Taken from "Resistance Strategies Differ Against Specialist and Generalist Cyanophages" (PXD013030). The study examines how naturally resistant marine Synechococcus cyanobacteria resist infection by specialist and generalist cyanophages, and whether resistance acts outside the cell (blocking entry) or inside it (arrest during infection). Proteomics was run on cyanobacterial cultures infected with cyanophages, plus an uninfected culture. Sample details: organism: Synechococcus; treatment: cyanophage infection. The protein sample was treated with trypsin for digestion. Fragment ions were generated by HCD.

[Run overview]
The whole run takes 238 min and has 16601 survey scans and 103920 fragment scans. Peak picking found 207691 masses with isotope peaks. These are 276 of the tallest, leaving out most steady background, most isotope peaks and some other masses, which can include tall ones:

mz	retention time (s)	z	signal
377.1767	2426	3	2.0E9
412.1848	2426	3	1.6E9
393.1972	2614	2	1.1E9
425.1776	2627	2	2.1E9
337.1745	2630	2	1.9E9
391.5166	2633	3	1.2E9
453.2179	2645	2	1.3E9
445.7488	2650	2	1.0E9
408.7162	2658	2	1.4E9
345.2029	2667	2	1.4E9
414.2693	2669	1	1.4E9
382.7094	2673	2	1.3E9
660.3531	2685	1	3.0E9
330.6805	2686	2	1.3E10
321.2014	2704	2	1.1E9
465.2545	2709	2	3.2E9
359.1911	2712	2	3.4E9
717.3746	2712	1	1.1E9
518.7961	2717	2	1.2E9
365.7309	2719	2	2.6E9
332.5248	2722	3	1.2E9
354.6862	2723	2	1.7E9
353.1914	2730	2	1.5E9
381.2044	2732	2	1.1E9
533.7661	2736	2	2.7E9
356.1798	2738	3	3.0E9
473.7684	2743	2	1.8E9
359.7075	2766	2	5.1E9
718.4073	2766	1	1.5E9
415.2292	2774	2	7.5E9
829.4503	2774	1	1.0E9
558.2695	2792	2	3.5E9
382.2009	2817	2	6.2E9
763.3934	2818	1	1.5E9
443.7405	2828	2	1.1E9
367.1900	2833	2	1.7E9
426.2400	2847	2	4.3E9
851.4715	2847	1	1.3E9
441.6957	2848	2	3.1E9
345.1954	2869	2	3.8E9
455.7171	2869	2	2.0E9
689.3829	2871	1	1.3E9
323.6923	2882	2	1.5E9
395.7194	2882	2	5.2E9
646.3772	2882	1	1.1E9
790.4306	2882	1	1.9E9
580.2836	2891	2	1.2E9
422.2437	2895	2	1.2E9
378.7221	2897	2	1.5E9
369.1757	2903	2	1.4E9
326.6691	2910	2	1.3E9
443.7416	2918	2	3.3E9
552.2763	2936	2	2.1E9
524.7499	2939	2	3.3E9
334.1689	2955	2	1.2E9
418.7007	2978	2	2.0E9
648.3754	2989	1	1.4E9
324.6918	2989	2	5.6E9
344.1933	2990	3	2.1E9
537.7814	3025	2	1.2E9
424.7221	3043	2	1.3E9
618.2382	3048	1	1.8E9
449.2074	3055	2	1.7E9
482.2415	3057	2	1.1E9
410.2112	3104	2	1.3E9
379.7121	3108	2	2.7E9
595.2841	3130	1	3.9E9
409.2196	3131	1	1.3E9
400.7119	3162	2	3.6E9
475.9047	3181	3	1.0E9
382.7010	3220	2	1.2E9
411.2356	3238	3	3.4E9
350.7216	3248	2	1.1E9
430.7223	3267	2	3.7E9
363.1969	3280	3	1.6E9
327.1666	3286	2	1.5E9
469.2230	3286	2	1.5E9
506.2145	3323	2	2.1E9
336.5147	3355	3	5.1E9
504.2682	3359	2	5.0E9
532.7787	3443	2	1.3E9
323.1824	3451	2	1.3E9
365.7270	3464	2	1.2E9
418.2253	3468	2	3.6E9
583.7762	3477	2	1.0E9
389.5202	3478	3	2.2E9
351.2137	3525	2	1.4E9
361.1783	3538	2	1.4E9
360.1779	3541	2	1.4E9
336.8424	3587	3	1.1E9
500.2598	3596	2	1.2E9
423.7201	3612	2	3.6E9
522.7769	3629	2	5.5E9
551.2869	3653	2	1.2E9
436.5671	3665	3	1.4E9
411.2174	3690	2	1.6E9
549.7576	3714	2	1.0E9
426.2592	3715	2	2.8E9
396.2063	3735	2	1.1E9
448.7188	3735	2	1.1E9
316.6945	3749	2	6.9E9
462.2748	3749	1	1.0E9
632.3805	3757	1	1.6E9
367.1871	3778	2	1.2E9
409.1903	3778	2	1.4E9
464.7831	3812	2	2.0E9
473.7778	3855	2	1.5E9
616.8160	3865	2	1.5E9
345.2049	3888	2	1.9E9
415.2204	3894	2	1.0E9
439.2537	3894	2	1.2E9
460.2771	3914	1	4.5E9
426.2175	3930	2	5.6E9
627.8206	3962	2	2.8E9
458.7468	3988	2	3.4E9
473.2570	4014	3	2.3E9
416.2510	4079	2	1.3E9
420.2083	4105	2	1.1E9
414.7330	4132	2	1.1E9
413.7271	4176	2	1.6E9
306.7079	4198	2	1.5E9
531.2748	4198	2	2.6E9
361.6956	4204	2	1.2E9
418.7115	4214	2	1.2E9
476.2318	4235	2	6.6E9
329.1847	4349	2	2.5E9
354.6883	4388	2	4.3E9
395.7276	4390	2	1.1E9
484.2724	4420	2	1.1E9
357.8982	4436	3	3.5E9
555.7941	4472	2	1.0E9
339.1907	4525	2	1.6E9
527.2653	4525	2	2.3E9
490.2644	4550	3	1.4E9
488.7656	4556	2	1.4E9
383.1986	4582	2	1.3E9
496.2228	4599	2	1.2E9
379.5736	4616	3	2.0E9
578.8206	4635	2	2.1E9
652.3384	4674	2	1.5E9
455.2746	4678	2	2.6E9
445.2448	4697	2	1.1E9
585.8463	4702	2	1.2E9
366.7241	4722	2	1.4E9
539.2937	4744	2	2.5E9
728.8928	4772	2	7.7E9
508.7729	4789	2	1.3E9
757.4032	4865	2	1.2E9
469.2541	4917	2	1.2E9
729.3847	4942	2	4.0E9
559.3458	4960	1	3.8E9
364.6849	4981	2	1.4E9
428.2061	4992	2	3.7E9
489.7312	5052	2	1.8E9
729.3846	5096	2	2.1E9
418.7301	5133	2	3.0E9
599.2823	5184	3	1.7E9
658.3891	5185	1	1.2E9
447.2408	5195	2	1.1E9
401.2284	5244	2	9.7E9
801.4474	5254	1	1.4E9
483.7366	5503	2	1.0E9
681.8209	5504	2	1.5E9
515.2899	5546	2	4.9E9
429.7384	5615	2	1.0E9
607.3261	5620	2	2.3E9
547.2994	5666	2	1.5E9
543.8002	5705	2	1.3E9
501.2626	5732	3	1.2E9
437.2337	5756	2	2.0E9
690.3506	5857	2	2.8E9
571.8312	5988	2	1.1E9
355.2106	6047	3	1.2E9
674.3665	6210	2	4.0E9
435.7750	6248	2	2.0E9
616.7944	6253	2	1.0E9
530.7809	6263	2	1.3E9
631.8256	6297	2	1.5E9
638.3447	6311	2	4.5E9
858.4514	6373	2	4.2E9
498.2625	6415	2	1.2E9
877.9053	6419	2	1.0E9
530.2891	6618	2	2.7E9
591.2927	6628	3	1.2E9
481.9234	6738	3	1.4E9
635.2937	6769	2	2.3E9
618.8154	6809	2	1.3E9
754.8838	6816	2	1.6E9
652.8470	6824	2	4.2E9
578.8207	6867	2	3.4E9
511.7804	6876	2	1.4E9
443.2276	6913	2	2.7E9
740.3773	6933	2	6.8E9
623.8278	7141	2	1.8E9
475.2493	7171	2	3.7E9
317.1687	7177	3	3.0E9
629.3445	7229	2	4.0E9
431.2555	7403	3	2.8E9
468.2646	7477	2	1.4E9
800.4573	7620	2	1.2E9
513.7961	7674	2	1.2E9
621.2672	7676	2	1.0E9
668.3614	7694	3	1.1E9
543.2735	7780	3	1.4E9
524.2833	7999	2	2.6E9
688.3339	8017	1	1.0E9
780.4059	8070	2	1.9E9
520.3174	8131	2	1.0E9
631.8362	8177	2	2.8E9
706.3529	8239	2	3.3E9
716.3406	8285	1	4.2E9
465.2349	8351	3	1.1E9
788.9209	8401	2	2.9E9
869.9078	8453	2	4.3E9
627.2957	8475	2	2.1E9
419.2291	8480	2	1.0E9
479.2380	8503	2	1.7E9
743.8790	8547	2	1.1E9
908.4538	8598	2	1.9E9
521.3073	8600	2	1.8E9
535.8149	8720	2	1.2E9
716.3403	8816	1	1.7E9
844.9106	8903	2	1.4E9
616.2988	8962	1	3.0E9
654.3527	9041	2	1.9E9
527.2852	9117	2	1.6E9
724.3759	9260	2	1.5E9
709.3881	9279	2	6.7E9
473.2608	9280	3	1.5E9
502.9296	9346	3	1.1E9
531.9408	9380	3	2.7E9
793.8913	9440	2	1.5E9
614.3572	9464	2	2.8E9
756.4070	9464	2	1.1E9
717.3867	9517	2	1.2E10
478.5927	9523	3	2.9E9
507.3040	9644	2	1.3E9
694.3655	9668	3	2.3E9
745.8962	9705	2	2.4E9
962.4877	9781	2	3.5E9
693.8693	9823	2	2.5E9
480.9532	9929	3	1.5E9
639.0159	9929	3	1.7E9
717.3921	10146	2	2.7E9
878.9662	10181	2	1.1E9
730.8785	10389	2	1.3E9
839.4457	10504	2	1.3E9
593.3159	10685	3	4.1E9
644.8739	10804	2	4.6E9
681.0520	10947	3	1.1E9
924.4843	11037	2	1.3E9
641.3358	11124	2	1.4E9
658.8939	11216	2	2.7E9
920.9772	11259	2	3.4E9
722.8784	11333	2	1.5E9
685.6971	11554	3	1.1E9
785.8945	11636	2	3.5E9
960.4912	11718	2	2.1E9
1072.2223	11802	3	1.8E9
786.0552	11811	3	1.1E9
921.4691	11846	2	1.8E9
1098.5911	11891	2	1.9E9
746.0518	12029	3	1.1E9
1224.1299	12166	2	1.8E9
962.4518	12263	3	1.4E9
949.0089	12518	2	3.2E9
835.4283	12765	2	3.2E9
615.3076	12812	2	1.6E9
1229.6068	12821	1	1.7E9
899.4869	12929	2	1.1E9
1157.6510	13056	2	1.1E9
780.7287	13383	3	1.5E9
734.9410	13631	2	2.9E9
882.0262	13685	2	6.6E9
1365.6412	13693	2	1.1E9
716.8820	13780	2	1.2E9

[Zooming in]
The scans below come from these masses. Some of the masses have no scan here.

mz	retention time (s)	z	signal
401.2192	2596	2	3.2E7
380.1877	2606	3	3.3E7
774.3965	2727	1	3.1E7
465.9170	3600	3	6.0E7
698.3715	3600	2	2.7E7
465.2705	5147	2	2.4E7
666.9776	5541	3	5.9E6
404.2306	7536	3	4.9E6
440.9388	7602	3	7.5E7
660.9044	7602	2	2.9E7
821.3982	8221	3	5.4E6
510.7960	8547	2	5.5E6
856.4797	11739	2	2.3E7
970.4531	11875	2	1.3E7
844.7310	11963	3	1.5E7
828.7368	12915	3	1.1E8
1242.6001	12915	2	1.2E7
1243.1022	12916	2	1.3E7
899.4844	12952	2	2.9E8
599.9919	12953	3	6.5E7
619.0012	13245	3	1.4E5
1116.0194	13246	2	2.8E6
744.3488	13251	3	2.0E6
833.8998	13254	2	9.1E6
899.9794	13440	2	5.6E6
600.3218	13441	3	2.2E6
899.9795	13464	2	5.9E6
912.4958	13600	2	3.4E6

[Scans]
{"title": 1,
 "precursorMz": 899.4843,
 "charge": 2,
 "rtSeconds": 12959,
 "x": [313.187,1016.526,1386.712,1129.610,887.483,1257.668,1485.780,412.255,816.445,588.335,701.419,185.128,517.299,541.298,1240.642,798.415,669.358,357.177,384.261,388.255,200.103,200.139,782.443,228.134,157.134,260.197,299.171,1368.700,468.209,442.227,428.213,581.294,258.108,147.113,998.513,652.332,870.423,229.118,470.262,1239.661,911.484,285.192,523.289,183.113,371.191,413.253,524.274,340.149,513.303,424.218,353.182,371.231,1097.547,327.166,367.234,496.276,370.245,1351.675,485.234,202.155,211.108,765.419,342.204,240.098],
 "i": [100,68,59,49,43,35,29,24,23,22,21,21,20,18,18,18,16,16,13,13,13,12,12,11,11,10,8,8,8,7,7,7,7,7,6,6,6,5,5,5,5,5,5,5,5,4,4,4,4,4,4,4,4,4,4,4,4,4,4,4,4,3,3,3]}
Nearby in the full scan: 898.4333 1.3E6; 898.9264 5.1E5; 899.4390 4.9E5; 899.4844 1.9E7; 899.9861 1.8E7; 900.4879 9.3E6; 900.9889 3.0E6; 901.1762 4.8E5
Peptide: LAQVEQLEADLAEQLK
How sure: 99%
Competing matches: none
Interpreted peaks: 147.113 y1 | 157.134 a2 | 185.128 b2 | 200.103 internal AQ | 200.139 internal QV-CO | 211.108 internal VE-H2O | 228.134 internal QV | 229.118 internal VE | 240.098 internal EQ-H2O | 258.108 internal EQ | 260.197 y2 | 285.192 a3 | 299.171 internal AQV | 313.187 b3 | 353.182 internal EQL-H2O | 357.177 internal QVE | 370.245 y3-H2O | 371.191 internal EQL | 371.231 y3-NH3 | 384.261 a4 | 388.255 y3 | 412.255 b4 | 428.213 internal AQVE | 442.227 internal QLEA | 470.262 internal VEQL | 485.234 internal QVEQ | 513.303 a5 | 517.299 y4 | 523.289 b5-H2O | 524.274 b5-NH3 | 541.298 b5 | 588.335 y5 | 652.332 b6-NH3 | 669.358 b6 | 701.419 y6 | 765.419 b7-NH3 | 782.443 b7 | 798.415 y14-H2O++ | 816.445 y7 | 887.483 y8 | 911.484 b8 | 998.513 y9-H2O | 1016.526 y9 | 1097.547 b10 | 1129.610 y10 | 1239.661 y11-H2O | 1240.642 y11-NH3 | 1257.668 y11 | 1368.700 y12-H2O | 1386.712 y12 | 1485.780 y13

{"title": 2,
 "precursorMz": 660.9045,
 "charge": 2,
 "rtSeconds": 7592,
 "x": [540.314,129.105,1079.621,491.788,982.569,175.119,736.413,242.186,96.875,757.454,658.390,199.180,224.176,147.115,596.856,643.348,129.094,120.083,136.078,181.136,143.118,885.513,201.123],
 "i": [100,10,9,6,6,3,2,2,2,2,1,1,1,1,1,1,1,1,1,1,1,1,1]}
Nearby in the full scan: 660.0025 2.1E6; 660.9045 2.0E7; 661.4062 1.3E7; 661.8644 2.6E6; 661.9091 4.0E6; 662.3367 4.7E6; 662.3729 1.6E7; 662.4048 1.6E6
Peptide: KLPPQVVEAALR
How sure: 99%
Competing matches: none
Interpreted peaks: 175.119 y1 | 224.176 b2-H2O | 242.186 b2 | 491.788 y9++ | 540.314 y10++ | 596.856 y11++ | 658.390 y6 | 757.454 y7 | 885.513 y8 | 982.569 y9 | 1079.621 y10

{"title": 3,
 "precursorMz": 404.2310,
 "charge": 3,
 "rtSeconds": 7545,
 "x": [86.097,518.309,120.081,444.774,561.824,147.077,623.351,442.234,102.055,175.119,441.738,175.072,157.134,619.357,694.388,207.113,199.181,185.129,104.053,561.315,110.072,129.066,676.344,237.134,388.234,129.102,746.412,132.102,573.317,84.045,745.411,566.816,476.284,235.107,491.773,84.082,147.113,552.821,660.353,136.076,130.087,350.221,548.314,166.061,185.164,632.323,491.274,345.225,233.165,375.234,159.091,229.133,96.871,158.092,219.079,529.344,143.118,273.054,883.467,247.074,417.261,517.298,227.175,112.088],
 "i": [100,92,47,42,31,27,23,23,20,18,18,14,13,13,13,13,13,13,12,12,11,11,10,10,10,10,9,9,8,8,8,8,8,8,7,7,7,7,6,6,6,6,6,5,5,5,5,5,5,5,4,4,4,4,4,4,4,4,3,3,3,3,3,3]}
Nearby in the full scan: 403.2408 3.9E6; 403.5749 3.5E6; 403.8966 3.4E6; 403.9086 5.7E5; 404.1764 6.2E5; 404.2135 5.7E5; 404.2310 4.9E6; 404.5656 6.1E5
Peptide: SSFLRPLAYR at M+1
How sure: 99%
Competing matches: none
Interpreted peaks: 86.097 immonium L/I | 112.088 immonium R-NH3 | 120.081 immonium F | 136.076 immonium Y | 147.077 a2 | 157.134 internal LA-CO | 158.092 y1-NH3 | 175.072 b2 | 175.119 y1 | 185.129 internal LA | 207.113 internal SF-CO | 235.107 internal SF | 388.234 y6++ | 417.261 internal FLR | 444.774 y7++ | 518.309 y8++ | 552.821 y9-H2O++ | 561.824 y9++ | 573.317 b5-H2O | 619.357 y5

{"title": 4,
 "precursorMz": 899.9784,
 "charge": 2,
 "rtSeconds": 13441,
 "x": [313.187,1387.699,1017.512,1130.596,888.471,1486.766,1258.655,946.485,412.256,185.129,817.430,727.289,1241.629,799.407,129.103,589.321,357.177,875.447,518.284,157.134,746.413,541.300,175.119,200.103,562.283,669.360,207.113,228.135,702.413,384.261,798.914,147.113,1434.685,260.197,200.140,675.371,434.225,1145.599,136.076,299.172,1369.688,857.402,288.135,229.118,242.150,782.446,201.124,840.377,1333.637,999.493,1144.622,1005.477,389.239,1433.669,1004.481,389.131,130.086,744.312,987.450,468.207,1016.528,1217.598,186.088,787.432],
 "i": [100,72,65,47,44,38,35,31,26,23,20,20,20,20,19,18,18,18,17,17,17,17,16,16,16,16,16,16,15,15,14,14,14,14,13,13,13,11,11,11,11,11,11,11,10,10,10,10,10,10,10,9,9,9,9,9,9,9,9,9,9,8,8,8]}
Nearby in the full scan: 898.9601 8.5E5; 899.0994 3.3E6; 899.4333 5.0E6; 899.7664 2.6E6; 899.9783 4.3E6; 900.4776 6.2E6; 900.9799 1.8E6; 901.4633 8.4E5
Relative to scan 1, the neutral mass is about 0.99 Da heavier. The peaks in common include that scan's b2, b3, b4, b5, b6, b7, y1 and y2. Moved by the same mass: that scan's y3 to 389.239, y4 to 518.284, y5 to 589.321, y7 to 817.430, y8 to 888.471.
Peptide: LAQVEQLEADLAEQ(deam)LK
How sure: 99%
Competing matches: none
Interpreted peaks: 129.103 y1-H2O | 130.086 y1-NH3 | 147.113 y1 | 157.134 a2 | 185.129 b2 | 200.103 internal AQ | 200.140 internal QV-CO | 201.124 internal VE-CO | 228.135 internal QV | 229.118 internal VE | 242.150 internal QL | 260.197 y2 | 299.172 internal AQV | 313.187 b3 | 357.177 internal QVE | 384.261 a4 | 389.239 y3 | 412.256 b4 | 518.284 y4 | 541.300 b5 | 589.321 y5 | 669.360 b6 | 782.446 b7 | 798.914 y14-H2O++ | 817.430 y7 | 888.471 y8 | 999.493 y9-H2O | 1017.512 y9 | 1130.596 y10 | 1241.629 y11-NH3 | 1258.655 y11 | 1369.688 y12-H2O | 1387.699 y12 | 1486.766 y13

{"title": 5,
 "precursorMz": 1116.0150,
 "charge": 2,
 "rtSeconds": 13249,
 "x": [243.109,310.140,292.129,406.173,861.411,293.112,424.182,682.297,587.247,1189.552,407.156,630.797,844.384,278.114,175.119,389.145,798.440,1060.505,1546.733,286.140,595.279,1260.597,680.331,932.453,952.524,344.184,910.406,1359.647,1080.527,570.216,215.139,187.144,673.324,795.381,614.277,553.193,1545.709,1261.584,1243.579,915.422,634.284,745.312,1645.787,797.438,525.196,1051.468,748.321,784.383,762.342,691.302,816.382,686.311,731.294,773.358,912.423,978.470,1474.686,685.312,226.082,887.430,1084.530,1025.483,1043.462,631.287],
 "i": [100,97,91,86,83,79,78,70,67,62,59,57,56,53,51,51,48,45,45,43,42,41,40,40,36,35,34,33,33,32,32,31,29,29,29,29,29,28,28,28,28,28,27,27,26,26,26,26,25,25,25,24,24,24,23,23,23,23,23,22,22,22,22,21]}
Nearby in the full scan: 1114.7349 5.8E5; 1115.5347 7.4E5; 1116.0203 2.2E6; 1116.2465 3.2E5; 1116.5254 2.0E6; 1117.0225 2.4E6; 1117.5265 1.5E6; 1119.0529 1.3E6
Peptide: LAGNYDQVAQEAVDAVYNQY
How sure: 99%
Competing matches: none
Interpreted peaks: 243.109 internal AGN | 286.140 internal AVD | 292.129 y2-H2O | 293.112 y2-NH3 | 310.140 y2 | 406.173 y3-H2O | 407.156 y3-NH3 | 424.182 y3 | 570.216 y4-NH3 | 587.247 y4 | 634.284 b6 | 686.311 y5 | 745.312 b7-NH3 | 762.342 b7 | 844.384 b8-NH3 | 861.411 b8 | 915.422 b9-NH3 | 932.453 b9 | 1060.505 b10 | 1189.552 b11 | 1260.597 b12 | 1359.647 b13 | 1474.686 b14 | 1545.709 b15

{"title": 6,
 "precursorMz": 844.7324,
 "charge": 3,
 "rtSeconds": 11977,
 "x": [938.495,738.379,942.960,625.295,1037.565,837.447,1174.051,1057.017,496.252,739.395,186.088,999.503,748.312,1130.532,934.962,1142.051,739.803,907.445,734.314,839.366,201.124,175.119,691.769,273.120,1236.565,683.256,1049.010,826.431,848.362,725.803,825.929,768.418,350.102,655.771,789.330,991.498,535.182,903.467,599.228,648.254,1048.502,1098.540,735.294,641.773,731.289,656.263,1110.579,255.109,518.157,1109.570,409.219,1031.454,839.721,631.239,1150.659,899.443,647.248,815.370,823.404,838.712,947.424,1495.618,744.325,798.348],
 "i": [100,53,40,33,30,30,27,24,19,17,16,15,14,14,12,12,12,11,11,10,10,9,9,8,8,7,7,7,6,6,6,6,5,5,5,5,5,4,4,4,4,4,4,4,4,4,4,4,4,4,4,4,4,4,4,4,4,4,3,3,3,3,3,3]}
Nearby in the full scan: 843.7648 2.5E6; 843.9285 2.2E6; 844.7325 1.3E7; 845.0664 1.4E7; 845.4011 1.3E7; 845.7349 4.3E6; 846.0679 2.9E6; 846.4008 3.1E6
Peptide: ANSM(ox)DIAM(diox)DRDNLVTVIESAYR
How sure: 90%
Competing matches: none
Interpreted peaks: 175.119 y1 | 186.088 b2 | 201.124 internal VT | 255.109 b3-H2O | 273.120 b3 | 350.102 internal SM(ox)D | 409.219 y3 | 496.252 y4 | 518.157 b5-NH3 | 535.182 b5 | 625.295 y5 | 631.239 b6-NH3 | 683.256 b12-NH3++ | 691.769 b12++ | 738.379 y6 | 739.803 b13-NH3++ | 748.312 b13++ | 768.418 y13++ | 789.330 b14-NH3++ | 825.929 y14++ | 826.431 y14++ iso1 | 837.447 y7 | 839.366 b15-H2O++ | 907.445 y15++ | 938.495 y8 | 942.960 y16++ | 999.503 y17++ | 1037.565 y9 | 1048.502 y18-NH3++ | 1049.010 y18-NH3++ iso1 | 1057.017 y18++ | 1098.540 y19-CH4SO++ | 1130.532 y19++ | 1142.051 y20-CH4SO++ | 1174.051 y20++ | 1495.618 b13

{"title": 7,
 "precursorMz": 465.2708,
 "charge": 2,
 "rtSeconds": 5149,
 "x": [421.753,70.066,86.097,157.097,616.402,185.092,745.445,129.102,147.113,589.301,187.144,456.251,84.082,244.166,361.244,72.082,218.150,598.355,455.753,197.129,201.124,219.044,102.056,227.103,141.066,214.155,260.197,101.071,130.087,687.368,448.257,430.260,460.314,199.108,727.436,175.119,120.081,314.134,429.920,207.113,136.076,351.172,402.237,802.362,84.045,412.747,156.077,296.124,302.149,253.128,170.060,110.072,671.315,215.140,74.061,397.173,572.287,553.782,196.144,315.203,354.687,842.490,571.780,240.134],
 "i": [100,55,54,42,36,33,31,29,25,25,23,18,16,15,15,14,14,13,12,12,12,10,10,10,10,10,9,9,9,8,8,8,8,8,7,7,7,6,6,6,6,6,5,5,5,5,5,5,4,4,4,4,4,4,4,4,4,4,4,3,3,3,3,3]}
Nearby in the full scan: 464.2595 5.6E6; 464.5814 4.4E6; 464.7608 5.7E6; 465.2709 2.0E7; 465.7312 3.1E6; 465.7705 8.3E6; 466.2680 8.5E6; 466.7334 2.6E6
Peptide: SPEGVVTLK
How sure: 99%
Competing matches: none
Interpreted peaks: 70.066 immonium P | 72.082 immonium V | 74.061 immonium T | 84.045 immonium E-H2O | 84.082 immonium K-NH3 | 86.097 immonium L/I | 102.056 immonium E | 129.102 y1-H2O | 130.087 y1-NH3 | 147.113 y1 | 157.097 a2 | 185.092 b2 | 187.144 internal TL-CO | 197.129 internal TL-H2O | 199.108 internal PE-CO | 201.124 internal VT | 215.140 internal TL | 227.103 internal PE | 260.197 y2 | 296.124 b3-H2O | 314.134 b3 | 361.244 y3 | 412.747 y8-H2O++ | 421.753 y8++ | 460.314 y4 | 616.402 y6 | 727.436 y7-H2O | 745.445 y7

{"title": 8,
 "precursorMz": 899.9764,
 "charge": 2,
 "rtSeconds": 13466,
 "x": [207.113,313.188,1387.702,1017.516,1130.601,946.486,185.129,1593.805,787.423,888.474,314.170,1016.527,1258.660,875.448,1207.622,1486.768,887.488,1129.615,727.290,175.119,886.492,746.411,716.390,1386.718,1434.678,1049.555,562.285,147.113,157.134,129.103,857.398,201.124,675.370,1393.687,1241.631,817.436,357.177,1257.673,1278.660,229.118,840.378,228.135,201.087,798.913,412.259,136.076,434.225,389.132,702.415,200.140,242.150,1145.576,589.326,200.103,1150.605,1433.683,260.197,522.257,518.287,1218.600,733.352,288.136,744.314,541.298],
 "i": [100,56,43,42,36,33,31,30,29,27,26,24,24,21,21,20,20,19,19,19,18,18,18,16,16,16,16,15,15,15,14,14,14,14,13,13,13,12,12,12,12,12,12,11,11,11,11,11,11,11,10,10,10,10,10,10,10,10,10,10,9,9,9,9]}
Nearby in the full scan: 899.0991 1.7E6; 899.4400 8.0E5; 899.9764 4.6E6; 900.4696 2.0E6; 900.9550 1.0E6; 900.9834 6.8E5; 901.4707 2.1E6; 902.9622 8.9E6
Same precursor as scan 4 and at about the same time. Recurring here: scan 4's y5, y7, y8, y9, y10, y11, y12 and y13.
Peptide: LAQVEQLEADLAEQ(deam)LK
How sure: 98%
Competing matches: none
Interpreted peaks: 129.103 y1-H2O | 147.113 y1 | 157.134 a2 | 185.129 b2 | 260.197 y2 | 313.188 b3 | 357.177 internal QVE | 412.259 b4 | 518.287 y4 | 541.298 b5 | 589.326 y5 | 702.415 y6 | 798.913 y14-H2O++ | 817.436 y7 | 888.474 y8 | 1017.516 y9 | 1130.601 y10 | 1241.631 y11-NH3 | 1258.660 y11 | 1387.702 y12 | 1393.687 b13-NH3 | 1486.768 y13

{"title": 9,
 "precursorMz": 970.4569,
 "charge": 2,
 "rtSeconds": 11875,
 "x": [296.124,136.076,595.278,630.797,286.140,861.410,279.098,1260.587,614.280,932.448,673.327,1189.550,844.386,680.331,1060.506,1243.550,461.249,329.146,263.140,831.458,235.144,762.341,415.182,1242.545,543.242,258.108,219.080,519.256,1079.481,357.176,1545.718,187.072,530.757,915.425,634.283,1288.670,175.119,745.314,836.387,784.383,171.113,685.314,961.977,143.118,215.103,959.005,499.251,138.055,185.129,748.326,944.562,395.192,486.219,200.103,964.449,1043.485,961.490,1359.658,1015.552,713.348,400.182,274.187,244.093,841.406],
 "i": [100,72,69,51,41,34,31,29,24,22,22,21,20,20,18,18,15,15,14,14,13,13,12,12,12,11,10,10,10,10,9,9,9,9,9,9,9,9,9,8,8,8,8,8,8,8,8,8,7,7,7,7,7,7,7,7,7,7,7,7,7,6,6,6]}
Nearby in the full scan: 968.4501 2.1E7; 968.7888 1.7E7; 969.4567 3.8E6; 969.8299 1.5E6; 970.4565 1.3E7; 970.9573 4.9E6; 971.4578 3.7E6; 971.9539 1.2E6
Compared with scan 5, this peptide measures about 291.12 Da lighter. Shared peaks include scan 5's b7, b8, b9, b10, b11, b12, b13 and b15. Shifted by that mass: that scan's y4 to 296.124 (y2 here), y5 to 395.192 (y3 here).
Peptide: LAGNYDQVAQEAVDAVYN
How sure: 99%
Competing matches: none
Interpreted peaks: 136.076 immonium Y | 143.118 internal VA-CO | 171.113 internal VA | 185.129 b2 | 187.072 internal DA | 200.103 internal AQ | 215.103 internal VD | 235.144 internal VY-CO | 244.093 internal DQ | 258.108 internal QE | 263.140 internal VY | 279.098 y2-NH3 | 286.140 internal AVD | 296.124 y2 | 329.146 internal AQE | 357.176 internal AVDA | 395.192 y3 | 400.182 internal AQEA | 415.182 internal EAVD | 519.256 b5 | 634.283 b6 | 680.331 y6 | 745.314 b7-NH3 | 762.341 b7 | 844.386 b8-NH3 | 861.410 b8 | 915.425 b9-NH3 | 932.448 b9 | 1043.485 b10-NH3 | 1060.506 b10 | 1189.550 b11 | 1243.550 b12-NH3 | 1260.587 b12 | 1359.658 b13 | 1545.718 b15

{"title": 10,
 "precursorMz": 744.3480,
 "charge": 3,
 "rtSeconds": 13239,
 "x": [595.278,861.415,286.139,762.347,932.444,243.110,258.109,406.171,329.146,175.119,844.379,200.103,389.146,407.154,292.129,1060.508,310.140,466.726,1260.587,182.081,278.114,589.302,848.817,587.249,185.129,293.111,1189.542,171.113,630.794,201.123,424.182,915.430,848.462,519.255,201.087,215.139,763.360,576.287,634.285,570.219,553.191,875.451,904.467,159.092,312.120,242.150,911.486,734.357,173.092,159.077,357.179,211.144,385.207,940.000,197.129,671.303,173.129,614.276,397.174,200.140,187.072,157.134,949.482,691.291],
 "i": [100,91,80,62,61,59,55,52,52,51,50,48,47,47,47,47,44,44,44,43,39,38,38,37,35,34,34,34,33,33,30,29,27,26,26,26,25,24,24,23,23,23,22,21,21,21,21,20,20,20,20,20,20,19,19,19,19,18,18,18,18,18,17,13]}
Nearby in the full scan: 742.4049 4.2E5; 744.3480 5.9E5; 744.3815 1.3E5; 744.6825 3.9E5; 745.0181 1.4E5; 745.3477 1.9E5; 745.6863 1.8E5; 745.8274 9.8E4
Same neutral mass as scan 5, in a different charge state and at about the same time. Shared peaks include that scan's b8, b9, b10, b11, b12, y2, y3 and y4.
Peptide: LAGNYDQVAQEAVDAVYNQY
How sure: 99%
Competing matches: none
Interpreted peaks: 157.134 a2 | 182.081 y1 | 185.129 b2 | 242.150 b3 | 243.110 internal AGN | 286.139 internal AVD | 292.129 y2-H2O | 293.111 y2-NH3 | 310.140 y2 | 329.146 internal AQE | 357.179 internal AVDA | 385.207 internal VDAV | 406.171 y3-H2O | 407.154 y3-NH3 | 424.182 y3 | 519.255 b5 | 570.219 y4-NH3 | 587.249 y4 | 634.285 b6 | 762.347 b7 | 844.379 b8-NH3 | 861.415 b8 | 915.430 b9-NH3 | 932.444 b9 | 1060.508 b10 | 1189.542 b11 | 1260.587 b12

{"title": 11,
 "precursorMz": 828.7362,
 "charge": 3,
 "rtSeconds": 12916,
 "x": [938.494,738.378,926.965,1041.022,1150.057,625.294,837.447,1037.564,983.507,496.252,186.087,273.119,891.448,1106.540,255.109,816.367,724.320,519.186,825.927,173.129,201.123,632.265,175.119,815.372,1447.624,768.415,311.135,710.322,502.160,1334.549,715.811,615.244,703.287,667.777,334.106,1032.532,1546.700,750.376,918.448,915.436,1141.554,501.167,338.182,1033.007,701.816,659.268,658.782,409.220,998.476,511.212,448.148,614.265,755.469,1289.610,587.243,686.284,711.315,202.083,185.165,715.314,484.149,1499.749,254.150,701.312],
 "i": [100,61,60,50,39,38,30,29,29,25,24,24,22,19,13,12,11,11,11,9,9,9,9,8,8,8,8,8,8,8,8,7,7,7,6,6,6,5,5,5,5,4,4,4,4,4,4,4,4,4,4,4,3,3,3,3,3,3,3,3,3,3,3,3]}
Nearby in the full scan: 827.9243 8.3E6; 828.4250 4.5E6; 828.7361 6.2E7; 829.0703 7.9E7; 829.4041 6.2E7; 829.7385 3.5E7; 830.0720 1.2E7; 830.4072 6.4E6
Compared with scan 6, this peptide measures about 47.99 Da lighter. Recurring here: that scan's y4, y5, y6, y7, y8, y9, y13++ and y14++. Shifted by that mass, divided by the ion's charge: scan 6's b12++ to 667.777, b13 to 1447.624, b13++ to 724.320, y19++ to 1106.540, y20++ to 1150.057.
Peptide: ANSMDIAMDRDNLVTVIESAYR
How sure: 99%
Competing matches: none
Interpreted peaks: 173.129 internal VT-CO | 175.119 y1 | 186.087 b2 | 201.123 internal VT | 202.083 internal NS | 255.109 b3-H2O | 273.119 b3 | 334.106 internal SMD | 338.182 y2 | 409.220 y3 | 448.148 internal NSMD | 496.252 y4 | 502.160 b5-NH3 | 519.186 b5 | 614.265 b6-H2O | 615.244 b6-NH3 | 625.294 y5 | 632.265 b6 | 659.268 b12-NH3++ | 667.777 b12++ | 686.284 b7-NH3 | 715.314 b13-H2O++ | 715.811 b13-NH3++ | 724.320 b13++ | 738.378 y6 | 768.415 y13++ | 815.372 b15-H2O++ | 825.927 y14++ | 837.447 y7 | 891.448 y15++ | 918.448 y16-NH3++ | 926.965 y16++ | 938.494 y8 | 983.507 y17++ | 1037.564 y9 | 1041.022 y18++ | 1106.540 y19++ | 1141.554 y20-NH3++ | 1150.057 y20++ | 1334.549 b12 | 1447.624 b13 | 1546.700 b14

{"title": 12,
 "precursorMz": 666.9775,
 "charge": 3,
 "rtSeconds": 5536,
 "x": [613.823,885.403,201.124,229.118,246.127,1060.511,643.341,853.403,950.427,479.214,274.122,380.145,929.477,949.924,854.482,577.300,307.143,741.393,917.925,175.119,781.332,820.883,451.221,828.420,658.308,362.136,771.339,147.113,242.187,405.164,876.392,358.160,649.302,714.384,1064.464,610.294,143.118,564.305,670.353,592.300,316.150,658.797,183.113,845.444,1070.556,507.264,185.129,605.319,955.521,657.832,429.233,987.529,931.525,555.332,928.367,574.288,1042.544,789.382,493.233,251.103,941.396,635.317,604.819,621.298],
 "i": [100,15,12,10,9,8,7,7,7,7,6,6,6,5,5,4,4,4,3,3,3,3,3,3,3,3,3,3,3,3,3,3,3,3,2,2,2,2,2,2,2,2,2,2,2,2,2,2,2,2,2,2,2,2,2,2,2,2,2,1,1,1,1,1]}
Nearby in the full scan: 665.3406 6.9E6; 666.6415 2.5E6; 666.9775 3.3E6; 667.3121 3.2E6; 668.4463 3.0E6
Peptide: VEEVLRGDTAM(ox)NC(cam)SLC(cam)K at M+1
How sure: 99%
Competing matches: none
Interpreted peaks: 147.113 y1 | 201.124 a2 | 229.118 b2 | 307.143 y2 | 358.160 b3 | 507.264 y4 | 771.339 y13++ | 781.332 y6 | 820.883 y14++ | 853.403 y15-CH4SO++ | 876.392 y15-H2O++ | 885.403 y15++ | 917.925 y16-CH4SO++ | 928.367 y7 | 949.924 y16++ | 950.427 y16++ iso1 | 1070.556 b10

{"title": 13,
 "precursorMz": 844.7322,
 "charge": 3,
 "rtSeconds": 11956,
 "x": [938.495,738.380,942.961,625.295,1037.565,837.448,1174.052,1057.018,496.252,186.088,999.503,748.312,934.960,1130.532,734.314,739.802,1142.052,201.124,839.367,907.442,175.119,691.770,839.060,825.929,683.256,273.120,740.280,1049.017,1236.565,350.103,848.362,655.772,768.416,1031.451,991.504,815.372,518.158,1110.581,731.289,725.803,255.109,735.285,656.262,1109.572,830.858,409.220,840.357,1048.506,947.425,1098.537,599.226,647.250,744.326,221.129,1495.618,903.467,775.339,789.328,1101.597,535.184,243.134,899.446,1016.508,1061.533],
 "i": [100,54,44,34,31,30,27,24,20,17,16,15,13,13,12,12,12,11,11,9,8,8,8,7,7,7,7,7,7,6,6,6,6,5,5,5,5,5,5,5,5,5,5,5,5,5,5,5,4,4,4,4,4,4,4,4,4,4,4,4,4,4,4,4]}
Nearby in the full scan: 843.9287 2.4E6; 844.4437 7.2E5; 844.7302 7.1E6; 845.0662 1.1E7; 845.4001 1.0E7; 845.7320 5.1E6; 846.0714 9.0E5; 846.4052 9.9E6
The same precursor as scan 6 and at about the same time. A modification may sit on another residue here, which would move the fragments between the two sites. Recurring here: scan 6's y6, y7, y8, y9, y13++, y14++, y19++ and y20++.
Peptide: ANSM(diox)DIAM(ox)DRDNLVTVIESAYR
How sure: 90%
Competing matches: none
Interpreted peaks: 175.119 y1 | 186.088 b2 | 201.124 internal VT | 243.134 internal IE | 255.109 b3-H2O | 273.120 b3 | 409.220 y3 | 496.252 y4 | 625.295 y5 | 683.256 b12-NH3++ | 691.770 b12++ | 738.380 y6 | 739.802 b13-NH3++ | 748.312 b13++ | 768.416 y13++ | 789.328 b14-NH3++ | 825.929 y14++ | 837.448 y7 | 839.060 precursor-NH3+++ | 839.367 b15-H2O++ | 899.446 y15++ | 934.960 y16++ | 938.495 y8 | 991.504 y17++ | 1037.565 y9 | 1049.017 y18++ | 1098.537 y19-CH4SO++ | 1130.532 y19++ | 1142.052 y20-CH4SO++ | 1174.052 y20++ | 1495.618 b13

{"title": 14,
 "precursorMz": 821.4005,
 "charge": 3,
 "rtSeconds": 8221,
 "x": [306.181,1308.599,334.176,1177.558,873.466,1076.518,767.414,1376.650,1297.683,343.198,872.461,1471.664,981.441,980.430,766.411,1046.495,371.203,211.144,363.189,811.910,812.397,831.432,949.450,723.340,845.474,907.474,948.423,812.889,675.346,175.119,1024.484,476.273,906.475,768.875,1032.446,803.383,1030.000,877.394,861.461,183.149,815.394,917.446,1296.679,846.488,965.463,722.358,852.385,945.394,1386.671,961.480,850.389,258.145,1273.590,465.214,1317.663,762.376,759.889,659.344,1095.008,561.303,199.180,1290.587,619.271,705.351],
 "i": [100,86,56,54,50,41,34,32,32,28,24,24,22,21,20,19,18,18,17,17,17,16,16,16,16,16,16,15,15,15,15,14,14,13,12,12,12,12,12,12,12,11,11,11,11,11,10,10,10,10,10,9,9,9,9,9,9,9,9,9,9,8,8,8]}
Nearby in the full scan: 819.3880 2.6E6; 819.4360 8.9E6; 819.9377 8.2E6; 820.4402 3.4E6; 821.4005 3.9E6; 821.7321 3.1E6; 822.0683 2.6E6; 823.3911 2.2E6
Peptide: VRN(deam)GC(cam)EIDSIGAIKDNLSDEQK
How sure: 90%
Competing matches: none
Interpreted peaks: 258.145 y2-NH3 | 371.203 b3 | 659.344 y12++ | 815.394 b15++ | 873.466 y16++ | 945.394 b8 | 948.423 y8 | 1030.000 b19++ | 1032.446 b9 | 1046.495 y19++ | 1076.518 y9 | 1095.008 y20-H2O++ | 1273.590 b12 | 1317.663 y12 | 1386.671 b13

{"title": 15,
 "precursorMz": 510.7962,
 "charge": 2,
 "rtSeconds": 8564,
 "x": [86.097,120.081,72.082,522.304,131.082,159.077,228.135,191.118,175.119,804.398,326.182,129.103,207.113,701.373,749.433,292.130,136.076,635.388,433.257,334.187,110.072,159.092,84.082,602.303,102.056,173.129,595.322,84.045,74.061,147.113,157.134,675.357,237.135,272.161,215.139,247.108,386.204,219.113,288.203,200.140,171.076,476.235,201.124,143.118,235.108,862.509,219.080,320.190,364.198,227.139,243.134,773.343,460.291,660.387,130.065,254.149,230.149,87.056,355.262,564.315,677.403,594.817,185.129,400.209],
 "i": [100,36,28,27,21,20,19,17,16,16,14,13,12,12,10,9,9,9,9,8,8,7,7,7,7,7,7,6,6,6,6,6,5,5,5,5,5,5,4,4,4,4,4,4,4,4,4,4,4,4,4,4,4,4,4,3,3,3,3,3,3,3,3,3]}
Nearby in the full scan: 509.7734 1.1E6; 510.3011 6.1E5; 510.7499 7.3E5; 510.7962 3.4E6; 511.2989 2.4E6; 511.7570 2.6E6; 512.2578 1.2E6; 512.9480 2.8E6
Peptide: SALNLPVHVA
How sure: 99%
Competing matches: none
Interpreted peaks: 72.082 immonium V | 86.097 immonium L/I | 87.056 immonium N | 110.072 immonium H | 131.082 a2 | 157.134 internal AL-CO | 159.077 b2 | 185.129 internal AL | 200.140 internal LN-CO | 228.135 internal LN | 237.135 internal VH | 254.149 b3-H2O | 272.161 b3 | 326.182 y3 | 334.187 internal PVH | 386.204 b4 | 433.257 internal PVHV | 522.304 y5 | 635.388 y6 | 677.403 b7-H2O | 749.433 y7 | 862.509 y8

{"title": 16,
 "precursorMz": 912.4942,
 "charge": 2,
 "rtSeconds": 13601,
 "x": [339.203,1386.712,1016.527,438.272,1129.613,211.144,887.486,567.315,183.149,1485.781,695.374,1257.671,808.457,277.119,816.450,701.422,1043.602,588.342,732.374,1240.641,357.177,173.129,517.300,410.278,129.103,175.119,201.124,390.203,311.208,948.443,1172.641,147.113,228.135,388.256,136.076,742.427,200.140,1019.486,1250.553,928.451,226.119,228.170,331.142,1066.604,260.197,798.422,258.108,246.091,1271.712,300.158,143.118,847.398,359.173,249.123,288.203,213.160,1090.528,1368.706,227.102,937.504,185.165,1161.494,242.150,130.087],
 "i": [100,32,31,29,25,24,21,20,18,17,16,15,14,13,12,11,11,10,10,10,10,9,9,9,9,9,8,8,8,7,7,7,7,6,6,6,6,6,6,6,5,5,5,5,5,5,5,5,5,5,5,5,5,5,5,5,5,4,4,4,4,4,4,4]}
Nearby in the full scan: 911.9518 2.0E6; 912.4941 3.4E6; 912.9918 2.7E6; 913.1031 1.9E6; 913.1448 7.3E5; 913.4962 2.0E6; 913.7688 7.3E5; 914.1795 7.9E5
Against scan 1, the neutral mass is about 26.02 Da heavier. The peaks in common include scan 1's y6, y7, y8, y9, y10, y11, y12 and y13. Moved by the same mass: scan 1's b2 to 211.144, b3 to 339.203, b4 to 438.272, b5 to 567.315, b6 to 695.374.
Peptide: (+26)-LAQVEQLEADLAEQLK
How sure: 90%
Competing matches: none
Interpreted peaks: 129.103 y1-H2O | 130.087 y1-NH3 | 147.113 y1 | 183.149 a2 | 200.140 internal QV-CO | 211.144 b2 | 228.135 internal QV | 242.150 internal QL | 258.108 internal EQ | 260.197 y2 | 300.158 internal ADL | 311.208 a3 | 339.203 b3 | 357.177 internal QVE | 388.256 y3 | 410.278 a4 | 438.272 b4 | 517.300 y4 | 567.315 b5 | 588.342 y5 | 695.374 b6 | 701.422 y6 | 808.457 b7 | 816.450 y7 | 887.486 y8 | 937.504 b8 | 1016.527 y9 | 1129.613 y10 | 1240.641 y11-NH3 | 1257.671 y11 | 1368.706 y12-H2O | 1386.712 y12 | 1485.781 y13

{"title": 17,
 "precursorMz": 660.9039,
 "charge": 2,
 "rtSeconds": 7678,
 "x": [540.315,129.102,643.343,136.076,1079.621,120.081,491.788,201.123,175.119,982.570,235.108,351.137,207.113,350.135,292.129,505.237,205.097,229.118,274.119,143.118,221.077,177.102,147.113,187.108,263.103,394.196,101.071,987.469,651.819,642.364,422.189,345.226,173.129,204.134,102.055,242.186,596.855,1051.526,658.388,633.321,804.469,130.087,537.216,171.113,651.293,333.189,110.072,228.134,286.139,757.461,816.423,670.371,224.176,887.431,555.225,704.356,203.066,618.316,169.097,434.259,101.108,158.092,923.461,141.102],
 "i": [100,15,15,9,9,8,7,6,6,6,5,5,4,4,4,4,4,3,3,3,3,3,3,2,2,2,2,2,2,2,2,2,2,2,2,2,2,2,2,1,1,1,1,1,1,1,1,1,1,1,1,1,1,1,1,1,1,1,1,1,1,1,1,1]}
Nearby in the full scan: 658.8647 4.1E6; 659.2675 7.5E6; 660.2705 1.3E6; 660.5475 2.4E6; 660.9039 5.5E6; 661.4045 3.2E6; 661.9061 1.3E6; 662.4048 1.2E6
Same precursor as scan 2. The peaks in common include scan 2's y1, y6, y7, y9, y9++, y10, y10++ and y11++.
Peptide: KLPPQVVEAALR
How sure: 99%
Competing matches: none
Interpreted peaks: 101.071 immonium Q | 101.108 a1 | 102.055 immonium E | 158.092 y1-NH3 | 175.119 y1 | 201.123 internal VE-CO | 224.176 b2-H2O | 228.134 internal QV | 229.118 internal VE | 242.186 b2 | 434.259 y8-H2O++ | 491.788 y9++ | 540.315 y10++ | 596.855 y11++ | 658.388 y6 | 757.461 y7 | 982.570 y9 | 1079.621 y10

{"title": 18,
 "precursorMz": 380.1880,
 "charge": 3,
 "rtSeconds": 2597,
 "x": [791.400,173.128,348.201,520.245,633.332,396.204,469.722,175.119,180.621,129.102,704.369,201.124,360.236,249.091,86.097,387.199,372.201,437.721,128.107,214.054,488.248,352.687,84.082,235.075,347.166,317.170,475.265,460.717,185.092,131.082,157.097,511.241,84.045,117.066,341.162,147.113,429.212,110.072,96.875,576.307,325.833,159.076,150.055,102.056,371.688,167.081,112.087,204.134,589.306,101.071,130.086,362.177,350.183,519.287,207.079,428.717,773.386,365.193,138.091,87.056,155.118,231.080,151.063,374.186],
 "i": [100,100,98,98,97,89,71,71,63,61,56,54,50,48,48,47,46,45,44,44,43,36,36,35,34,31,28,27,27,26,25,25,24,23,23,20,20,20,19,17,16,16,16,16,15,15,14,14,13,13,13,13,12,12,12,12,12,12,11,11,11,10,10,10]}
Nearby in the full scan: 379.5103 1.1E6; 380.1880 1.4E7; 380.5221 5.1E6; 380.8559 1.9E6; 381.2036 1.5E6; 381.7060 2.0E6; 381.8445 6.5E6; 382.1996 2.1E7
Peptide: VTM(ox)SAGTDGKR
How sure: 99%
Competing matches: none
Interpreted peaks: 84.082 immonium K-NH3 | 112.087 immonium R-NH3 | 131.082 internal SA-CO | 159.076 internal SA | 173.128 a2 | 175.119 y1 | 180.621 y3++ | 201.124 b2 | 207.079 internal M(ox)S-CO | 231.080 internal TM(ox)-H2O | 235.075 internal M(ox)S | 249.091 internal TM(ox) | 317.170 y6++ | 347.166 y10+++ | 352.687 y7++ | 360.236 y3 | 374.186 precursor-H2O+++ | 387.199 y8-H2O++ | 396.204 y8++ | 437.721 y9-CH4SO++ | 460.717 y9-H2O++ | 469.722 y9++ | 475.265 y4 | 488.248 y10-CH4SO++ | 511.241 y10-H2O++ | 520.245 y10++ | 576.307 y5 | 633.332 y6 | 704.369 y7 | 773.386 y8-H2O | 791.400 y8

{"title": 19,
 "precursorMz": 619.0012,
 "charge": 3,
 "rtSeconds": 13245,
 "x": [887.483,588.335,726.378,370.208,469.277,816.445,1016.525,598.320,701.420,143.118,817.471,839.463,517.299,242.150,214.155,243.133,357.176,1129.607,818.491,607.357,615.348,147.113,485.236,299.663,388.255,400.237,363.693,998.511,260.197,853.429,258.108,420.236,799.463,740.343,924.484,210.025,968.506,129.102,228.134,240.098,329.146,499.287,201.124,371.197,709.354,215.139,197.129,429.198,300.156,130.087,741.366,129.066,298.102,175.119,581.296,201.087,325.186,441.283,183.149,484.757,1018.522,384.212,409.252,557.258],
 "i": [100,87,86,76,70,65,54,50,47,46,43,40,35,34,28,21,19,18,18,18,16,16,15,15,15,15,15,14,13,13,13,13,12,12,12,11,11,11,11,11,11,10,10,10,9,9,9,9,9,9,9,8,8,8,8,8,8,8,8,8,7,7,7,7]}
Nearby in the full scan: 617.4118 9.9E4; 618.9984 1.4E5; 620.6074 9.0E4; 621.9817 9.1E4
Against scan 1, the neutral mass is about 57.03 Da heavier. The peaks in common include scan 1's y3, y4, y5, y6, y7, y8, y9 and y10. Moved by the same mass: that scan's b2 to 242.150, b3 to 370.208, b4 to 469.277, b5 to 598.320, b6 to 726.378.
Peptide: (cam)-LAQVEQLEADLAEQLK
How sure: 60%
Competing matches: none
Interpreted peaks: 129.102 y1-H2O | 130.087 y1-NH3 | 143.118 a1 | 147.113 y1 | 201.087 internal EA | 214.155 a2 | 215.139 internal LE-CO | 228.134 internal QV | 240.098 internal EQ-H2O | 242.150 b2 | 243.133 internal LE | 258.108 internal EQ | 260.197 y2 | 300.156 internal ADL | 329.146 internal AEQ | 357.176 internal QVE | 370.208 b3 | 388.255 y3 | 429.198 internal LEAD | 441.283 a4 | 469.277 b4 | 485.236 internal QVEQ | 499.287 y4-H2O | 517.299 y4 | 581.296 b5-NH3 | 588.335 y5 | 598.320 b5 | 701.420 y6 | 709.354 b6-NH3 | 726.378 b6 | 816.445 y7 | 839.463 b7 | 887.483 y8 | 968.506 b8 | 998.511 y9-H2O | 1016.525 y9 | 1129.607 y10

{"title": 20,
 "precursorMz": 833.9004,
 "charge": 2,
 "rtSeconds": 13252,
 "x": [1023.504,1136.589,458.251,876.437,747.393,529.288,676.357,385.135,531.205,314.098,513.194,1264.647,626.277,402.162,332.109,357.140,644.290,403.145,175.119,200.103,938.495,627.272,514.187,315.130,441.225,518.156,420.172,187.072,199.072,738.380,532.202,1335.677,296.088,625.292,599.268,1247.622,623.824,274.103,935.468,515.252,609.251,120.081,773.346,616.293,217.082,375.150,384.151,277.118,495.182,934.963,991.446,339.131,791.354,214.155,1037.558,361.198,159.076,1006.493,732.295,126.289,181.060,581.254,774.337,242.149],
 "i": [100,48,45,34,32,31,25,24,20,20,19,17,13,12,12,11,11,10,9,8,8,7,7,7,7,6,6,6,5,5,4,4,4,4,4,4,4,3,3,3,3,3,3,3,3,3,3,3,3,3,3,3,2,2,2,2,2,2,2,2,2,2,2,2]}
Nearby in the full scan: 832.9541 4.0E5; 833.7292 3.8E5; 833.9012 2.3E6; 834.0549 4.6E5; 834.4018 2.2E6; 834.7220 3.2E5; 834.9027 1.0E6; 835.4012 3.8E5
Peptide: ESDAQIFEAFAPWR
How sure: 99%
Competing matches: none
Interpreted peaks: 120.081 immonium F | 159.076 internal DA-CO | 175.119 y1 | 187.072 internal DA | 199.072 b2-H2O | 200.103 internal AQ | 214.155 internal QI-CO | 217.082 b2 | 242.149 internal QI | 274.103 internal SDA | 277.118 internal FE | 314.098 b3-H2O | 315.130 internal DAQ | 332.109 b3 | 361.198 y2 | 375.150 a4 | 385.135 b4-H2O | 402.162 internal SDAQ | 403.145 b4 | 441.225 y3-NH3 | 458.251 y3 | 513.194 b5-H2O | 529.288 y4 | 531.205 b5 | 616.293 a6 | 623.824 y10-H2O++ | 626.277 b6-H2O | 644.290 b6 | 676.357 y5 | 747.393 y6 | 773.346 b7-H2O | 774.337 b7-NH3 | 791.354 b7 | 876.437 y7 | 991.446 b9 | 1023.504 y8 | 1136.589 y9 | 1247.622 y10-NH3 | 1264.647 y10 | 1335.677 y11

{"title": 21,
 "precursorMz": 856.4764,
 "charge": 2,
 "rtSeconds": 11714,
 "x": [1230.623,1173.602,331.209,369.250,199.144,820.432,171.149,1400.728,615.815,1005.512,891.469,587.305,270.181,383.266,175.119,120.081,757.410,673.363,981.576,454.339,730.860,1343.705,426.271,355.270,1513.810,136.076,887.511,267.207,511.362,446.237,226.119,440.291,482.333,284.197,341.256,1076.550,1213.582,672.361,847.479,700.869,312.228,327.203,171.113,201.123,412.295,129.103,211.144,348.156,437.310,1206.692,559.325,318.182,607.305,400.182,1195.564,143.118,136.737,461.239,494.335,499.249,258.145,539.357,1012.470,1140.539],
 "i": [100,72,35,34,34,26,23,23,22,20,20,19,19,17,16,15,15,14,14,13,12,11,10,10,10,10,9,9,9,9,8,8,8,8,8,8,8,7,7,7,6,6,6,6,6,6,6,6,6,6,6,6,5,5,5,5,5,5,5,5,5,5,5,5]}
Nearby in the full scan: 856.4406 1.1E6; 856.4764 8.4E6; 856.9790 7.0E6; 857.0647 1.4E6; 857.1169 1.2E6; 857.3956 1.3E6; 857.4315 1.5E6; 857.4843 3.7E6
Peptide: VVLGLGPANAFNLDGVR
How sure: 99%
Competing matches: none
Interpreted peaks: 120.081 immonium F | 143.118 internal LG-CO | 171.113 internal LG | 171.149 a2 | 175.119 y1 | 199.144 b2 | 226.119 internal GPA | 270.181 internal VLG | 284.197 internal LGL | 312.228 b3 | 331.209 y3 | 341.256 a4 | 369.250 b4 | 383.266 internal VLGL | 400.182 internal NLDG | 446.237 y4 | 454.339 a5 | 482.333 b5 | 511.362 a6 | 539.357 b6 | 559.325 y5 | 587.305 y11++ | 607.305 y12-NH3++ | 615.815 y12++ | 672.361 y13++ | 673.363 y6 | 700.869 y14++ | 757.410 y15++ | 820.432 y7 | 847.479 precursor-H2O++ | 891.469 y8 | 1005.512 y9 | 1076.550 y10 | 1173.602 y11 | 1230.623 y12 | 1343.705 y13 | 1400.728 y14 | 1513.810 y15

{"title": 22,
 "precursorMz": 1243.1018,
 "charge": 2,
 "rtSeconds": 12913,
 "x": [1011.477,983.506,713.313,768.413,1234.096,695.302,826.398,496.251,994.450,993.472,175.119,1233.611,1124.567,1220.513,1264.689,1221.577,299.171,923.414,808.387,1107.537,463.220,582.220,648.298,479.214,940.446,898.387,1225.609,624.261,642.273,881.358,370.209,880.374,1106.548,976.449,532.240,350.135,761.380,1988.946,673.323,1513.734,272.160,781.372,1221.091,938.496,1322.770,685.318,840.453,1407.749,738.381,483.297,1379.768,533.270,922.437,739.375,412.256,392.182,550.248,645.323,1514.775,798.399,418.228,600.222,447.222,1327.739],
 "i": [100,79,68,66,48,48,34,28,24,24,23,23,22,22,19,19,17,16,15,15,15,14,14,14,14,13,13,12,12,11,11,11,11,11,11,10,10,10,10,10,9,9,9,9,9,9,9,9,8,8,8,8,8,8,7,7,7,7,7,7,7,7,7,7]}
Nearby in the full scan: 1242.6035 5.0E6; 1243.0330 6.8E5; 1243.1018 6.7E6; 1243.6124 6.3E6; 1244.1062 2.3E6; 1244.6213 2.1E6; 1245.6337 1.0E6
Peptide: ANSMDIAMDRDNLVTVIESAYR at M+1
How sure: 90%
Competing matches: none
Interpreted peaks: 175.119 y1 | 496.251 y4 | 738.381 y6 | 768.413 y13++ | 938.496 y8 | 983.506 y17++ | 1106.548 y19++ | 1220.513 b11 | 1234.096 precursor-NH3++ | 1264.689 y11 | 1988.946 b18

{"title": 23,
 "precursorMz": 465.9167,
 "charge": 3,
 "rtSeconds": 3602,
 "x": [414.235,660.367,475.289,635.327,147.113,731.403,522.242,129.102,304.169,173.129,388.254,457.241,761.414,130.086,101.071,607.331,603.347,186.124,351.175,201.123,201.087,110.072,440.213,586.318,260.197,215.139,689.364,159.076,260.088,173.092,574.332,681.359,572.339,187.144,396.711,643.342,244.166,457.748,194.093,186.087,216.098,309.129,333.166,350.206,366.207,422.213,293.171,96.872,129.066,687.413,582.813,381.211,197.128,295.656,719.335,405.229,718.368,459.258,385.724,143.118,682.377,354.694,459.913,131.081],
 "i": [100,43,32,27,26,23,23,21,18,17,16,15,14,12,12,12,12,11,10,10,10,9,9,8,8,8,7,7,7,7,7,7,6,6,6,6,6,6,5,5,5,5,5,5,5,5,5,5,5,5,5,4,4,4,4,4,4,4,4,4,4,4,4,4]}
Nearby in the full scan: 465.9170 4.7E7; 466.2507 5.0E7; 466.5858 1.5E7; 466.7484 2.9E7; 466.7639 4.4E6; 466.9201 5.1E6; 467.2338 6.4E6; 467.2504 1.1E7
Peptide: NVHGGGLTGQSGAIK
How sure: 99%
Competing matches: none
Interpreted peaks: 101.071 immonium Q | 110.072 immonium H | 129.066 internal GA | 129.102 y1-H2O | 130.086 y1-NH3 | 131.081 internal TG-CO | 147.113 y1 | 159.076 internal TG | 186.087 internal GQ | 186.124 a2 | 187.144 internal LT-CO | 197.128 internal LT-H2O | 215.139 internal LT | 216.098 internal QS | 260.197 y2 | 293.171 y6-H2O++ | 309.129 internal HGGG | 333.166 b3-H2O | 351.175 b3 | 381.211 y8++ | 388.254 y4 | 457.748 y10-NH3++ | 459.913 precursor-H2O+++ | 475.289 y5 | 522.242 b6 | 582.813 y13-H2O++ | 586.318 y6-NH3 | 603.347 y6 | 607.331 a7 | 635.327 b7 | 643.342 y7-NH3 | 660.367 y7 | 718.368 b8-H2O | 761.414 y8

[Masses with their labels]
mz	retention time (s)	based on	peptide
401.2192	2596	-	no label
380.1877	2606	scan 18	VTM(ox)SAGTDGKR
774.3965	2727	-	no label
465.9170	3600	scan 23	NVHGGGLTGQSGAIK
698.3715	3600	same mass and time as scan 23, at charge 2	NVHGGGLTGQSGAIK
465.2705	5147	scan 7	SPEGVVTLK
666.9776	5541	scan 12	VEEVLRGDTAM(ox)NC(cam)SLC(cam)K at M+1
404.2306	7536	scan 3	SSFLRPLAYR at M+1
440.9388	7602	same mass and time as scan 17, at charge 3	KLPPQVVEAALR
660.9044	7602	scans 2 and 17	KLPPQVVEAALR
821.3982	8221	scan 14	VRN(deam)GC(cam)EIDSIGAIKDNLSDEQK
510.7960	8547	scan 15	SALNLPVHVA
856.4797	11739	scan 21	VVLGLGPANAFNLDGVR
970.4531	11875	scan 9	LAGNYDQVAQEAVDAVYN
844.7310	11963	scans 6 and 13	ANSM(diox)DIAM(ox)DRDNLVTVIESAYR
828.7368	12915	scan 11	ANSMDIAMDRDNLVTVIESAYR
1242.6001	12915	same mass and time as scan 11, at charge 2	ANSMDIAMDRDNLVTVIESAYR
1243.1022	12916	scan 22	ANSMDIAMDRDNLVTVIESAYR at M+1
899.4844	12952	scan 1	LAQVEQLEADLAEQLK
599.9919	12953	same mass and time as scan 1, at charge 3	LAQVEQLEADLAEQLK
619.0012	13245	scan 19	(cam)-LAQVEQLEADLAEQLK (uncertain)
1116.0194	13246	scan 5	LAGNYDQVAQEAVDAVYNQY
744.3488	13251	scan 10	LAGNYDQVAQEAVDAVYNQY
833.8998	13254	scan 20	ESDAQIFEAFAPWR
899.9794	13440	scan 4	LAQVEQLEADLAEQ(deam)LK
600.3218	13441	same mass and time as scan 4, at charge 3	LAQVEQLEADLAEQ(deam)LK
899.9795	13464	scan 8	LAQVEQLEADLAEQ(deam)LK
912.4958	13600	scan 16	(+26)-LAQVEQLEADLAEQLK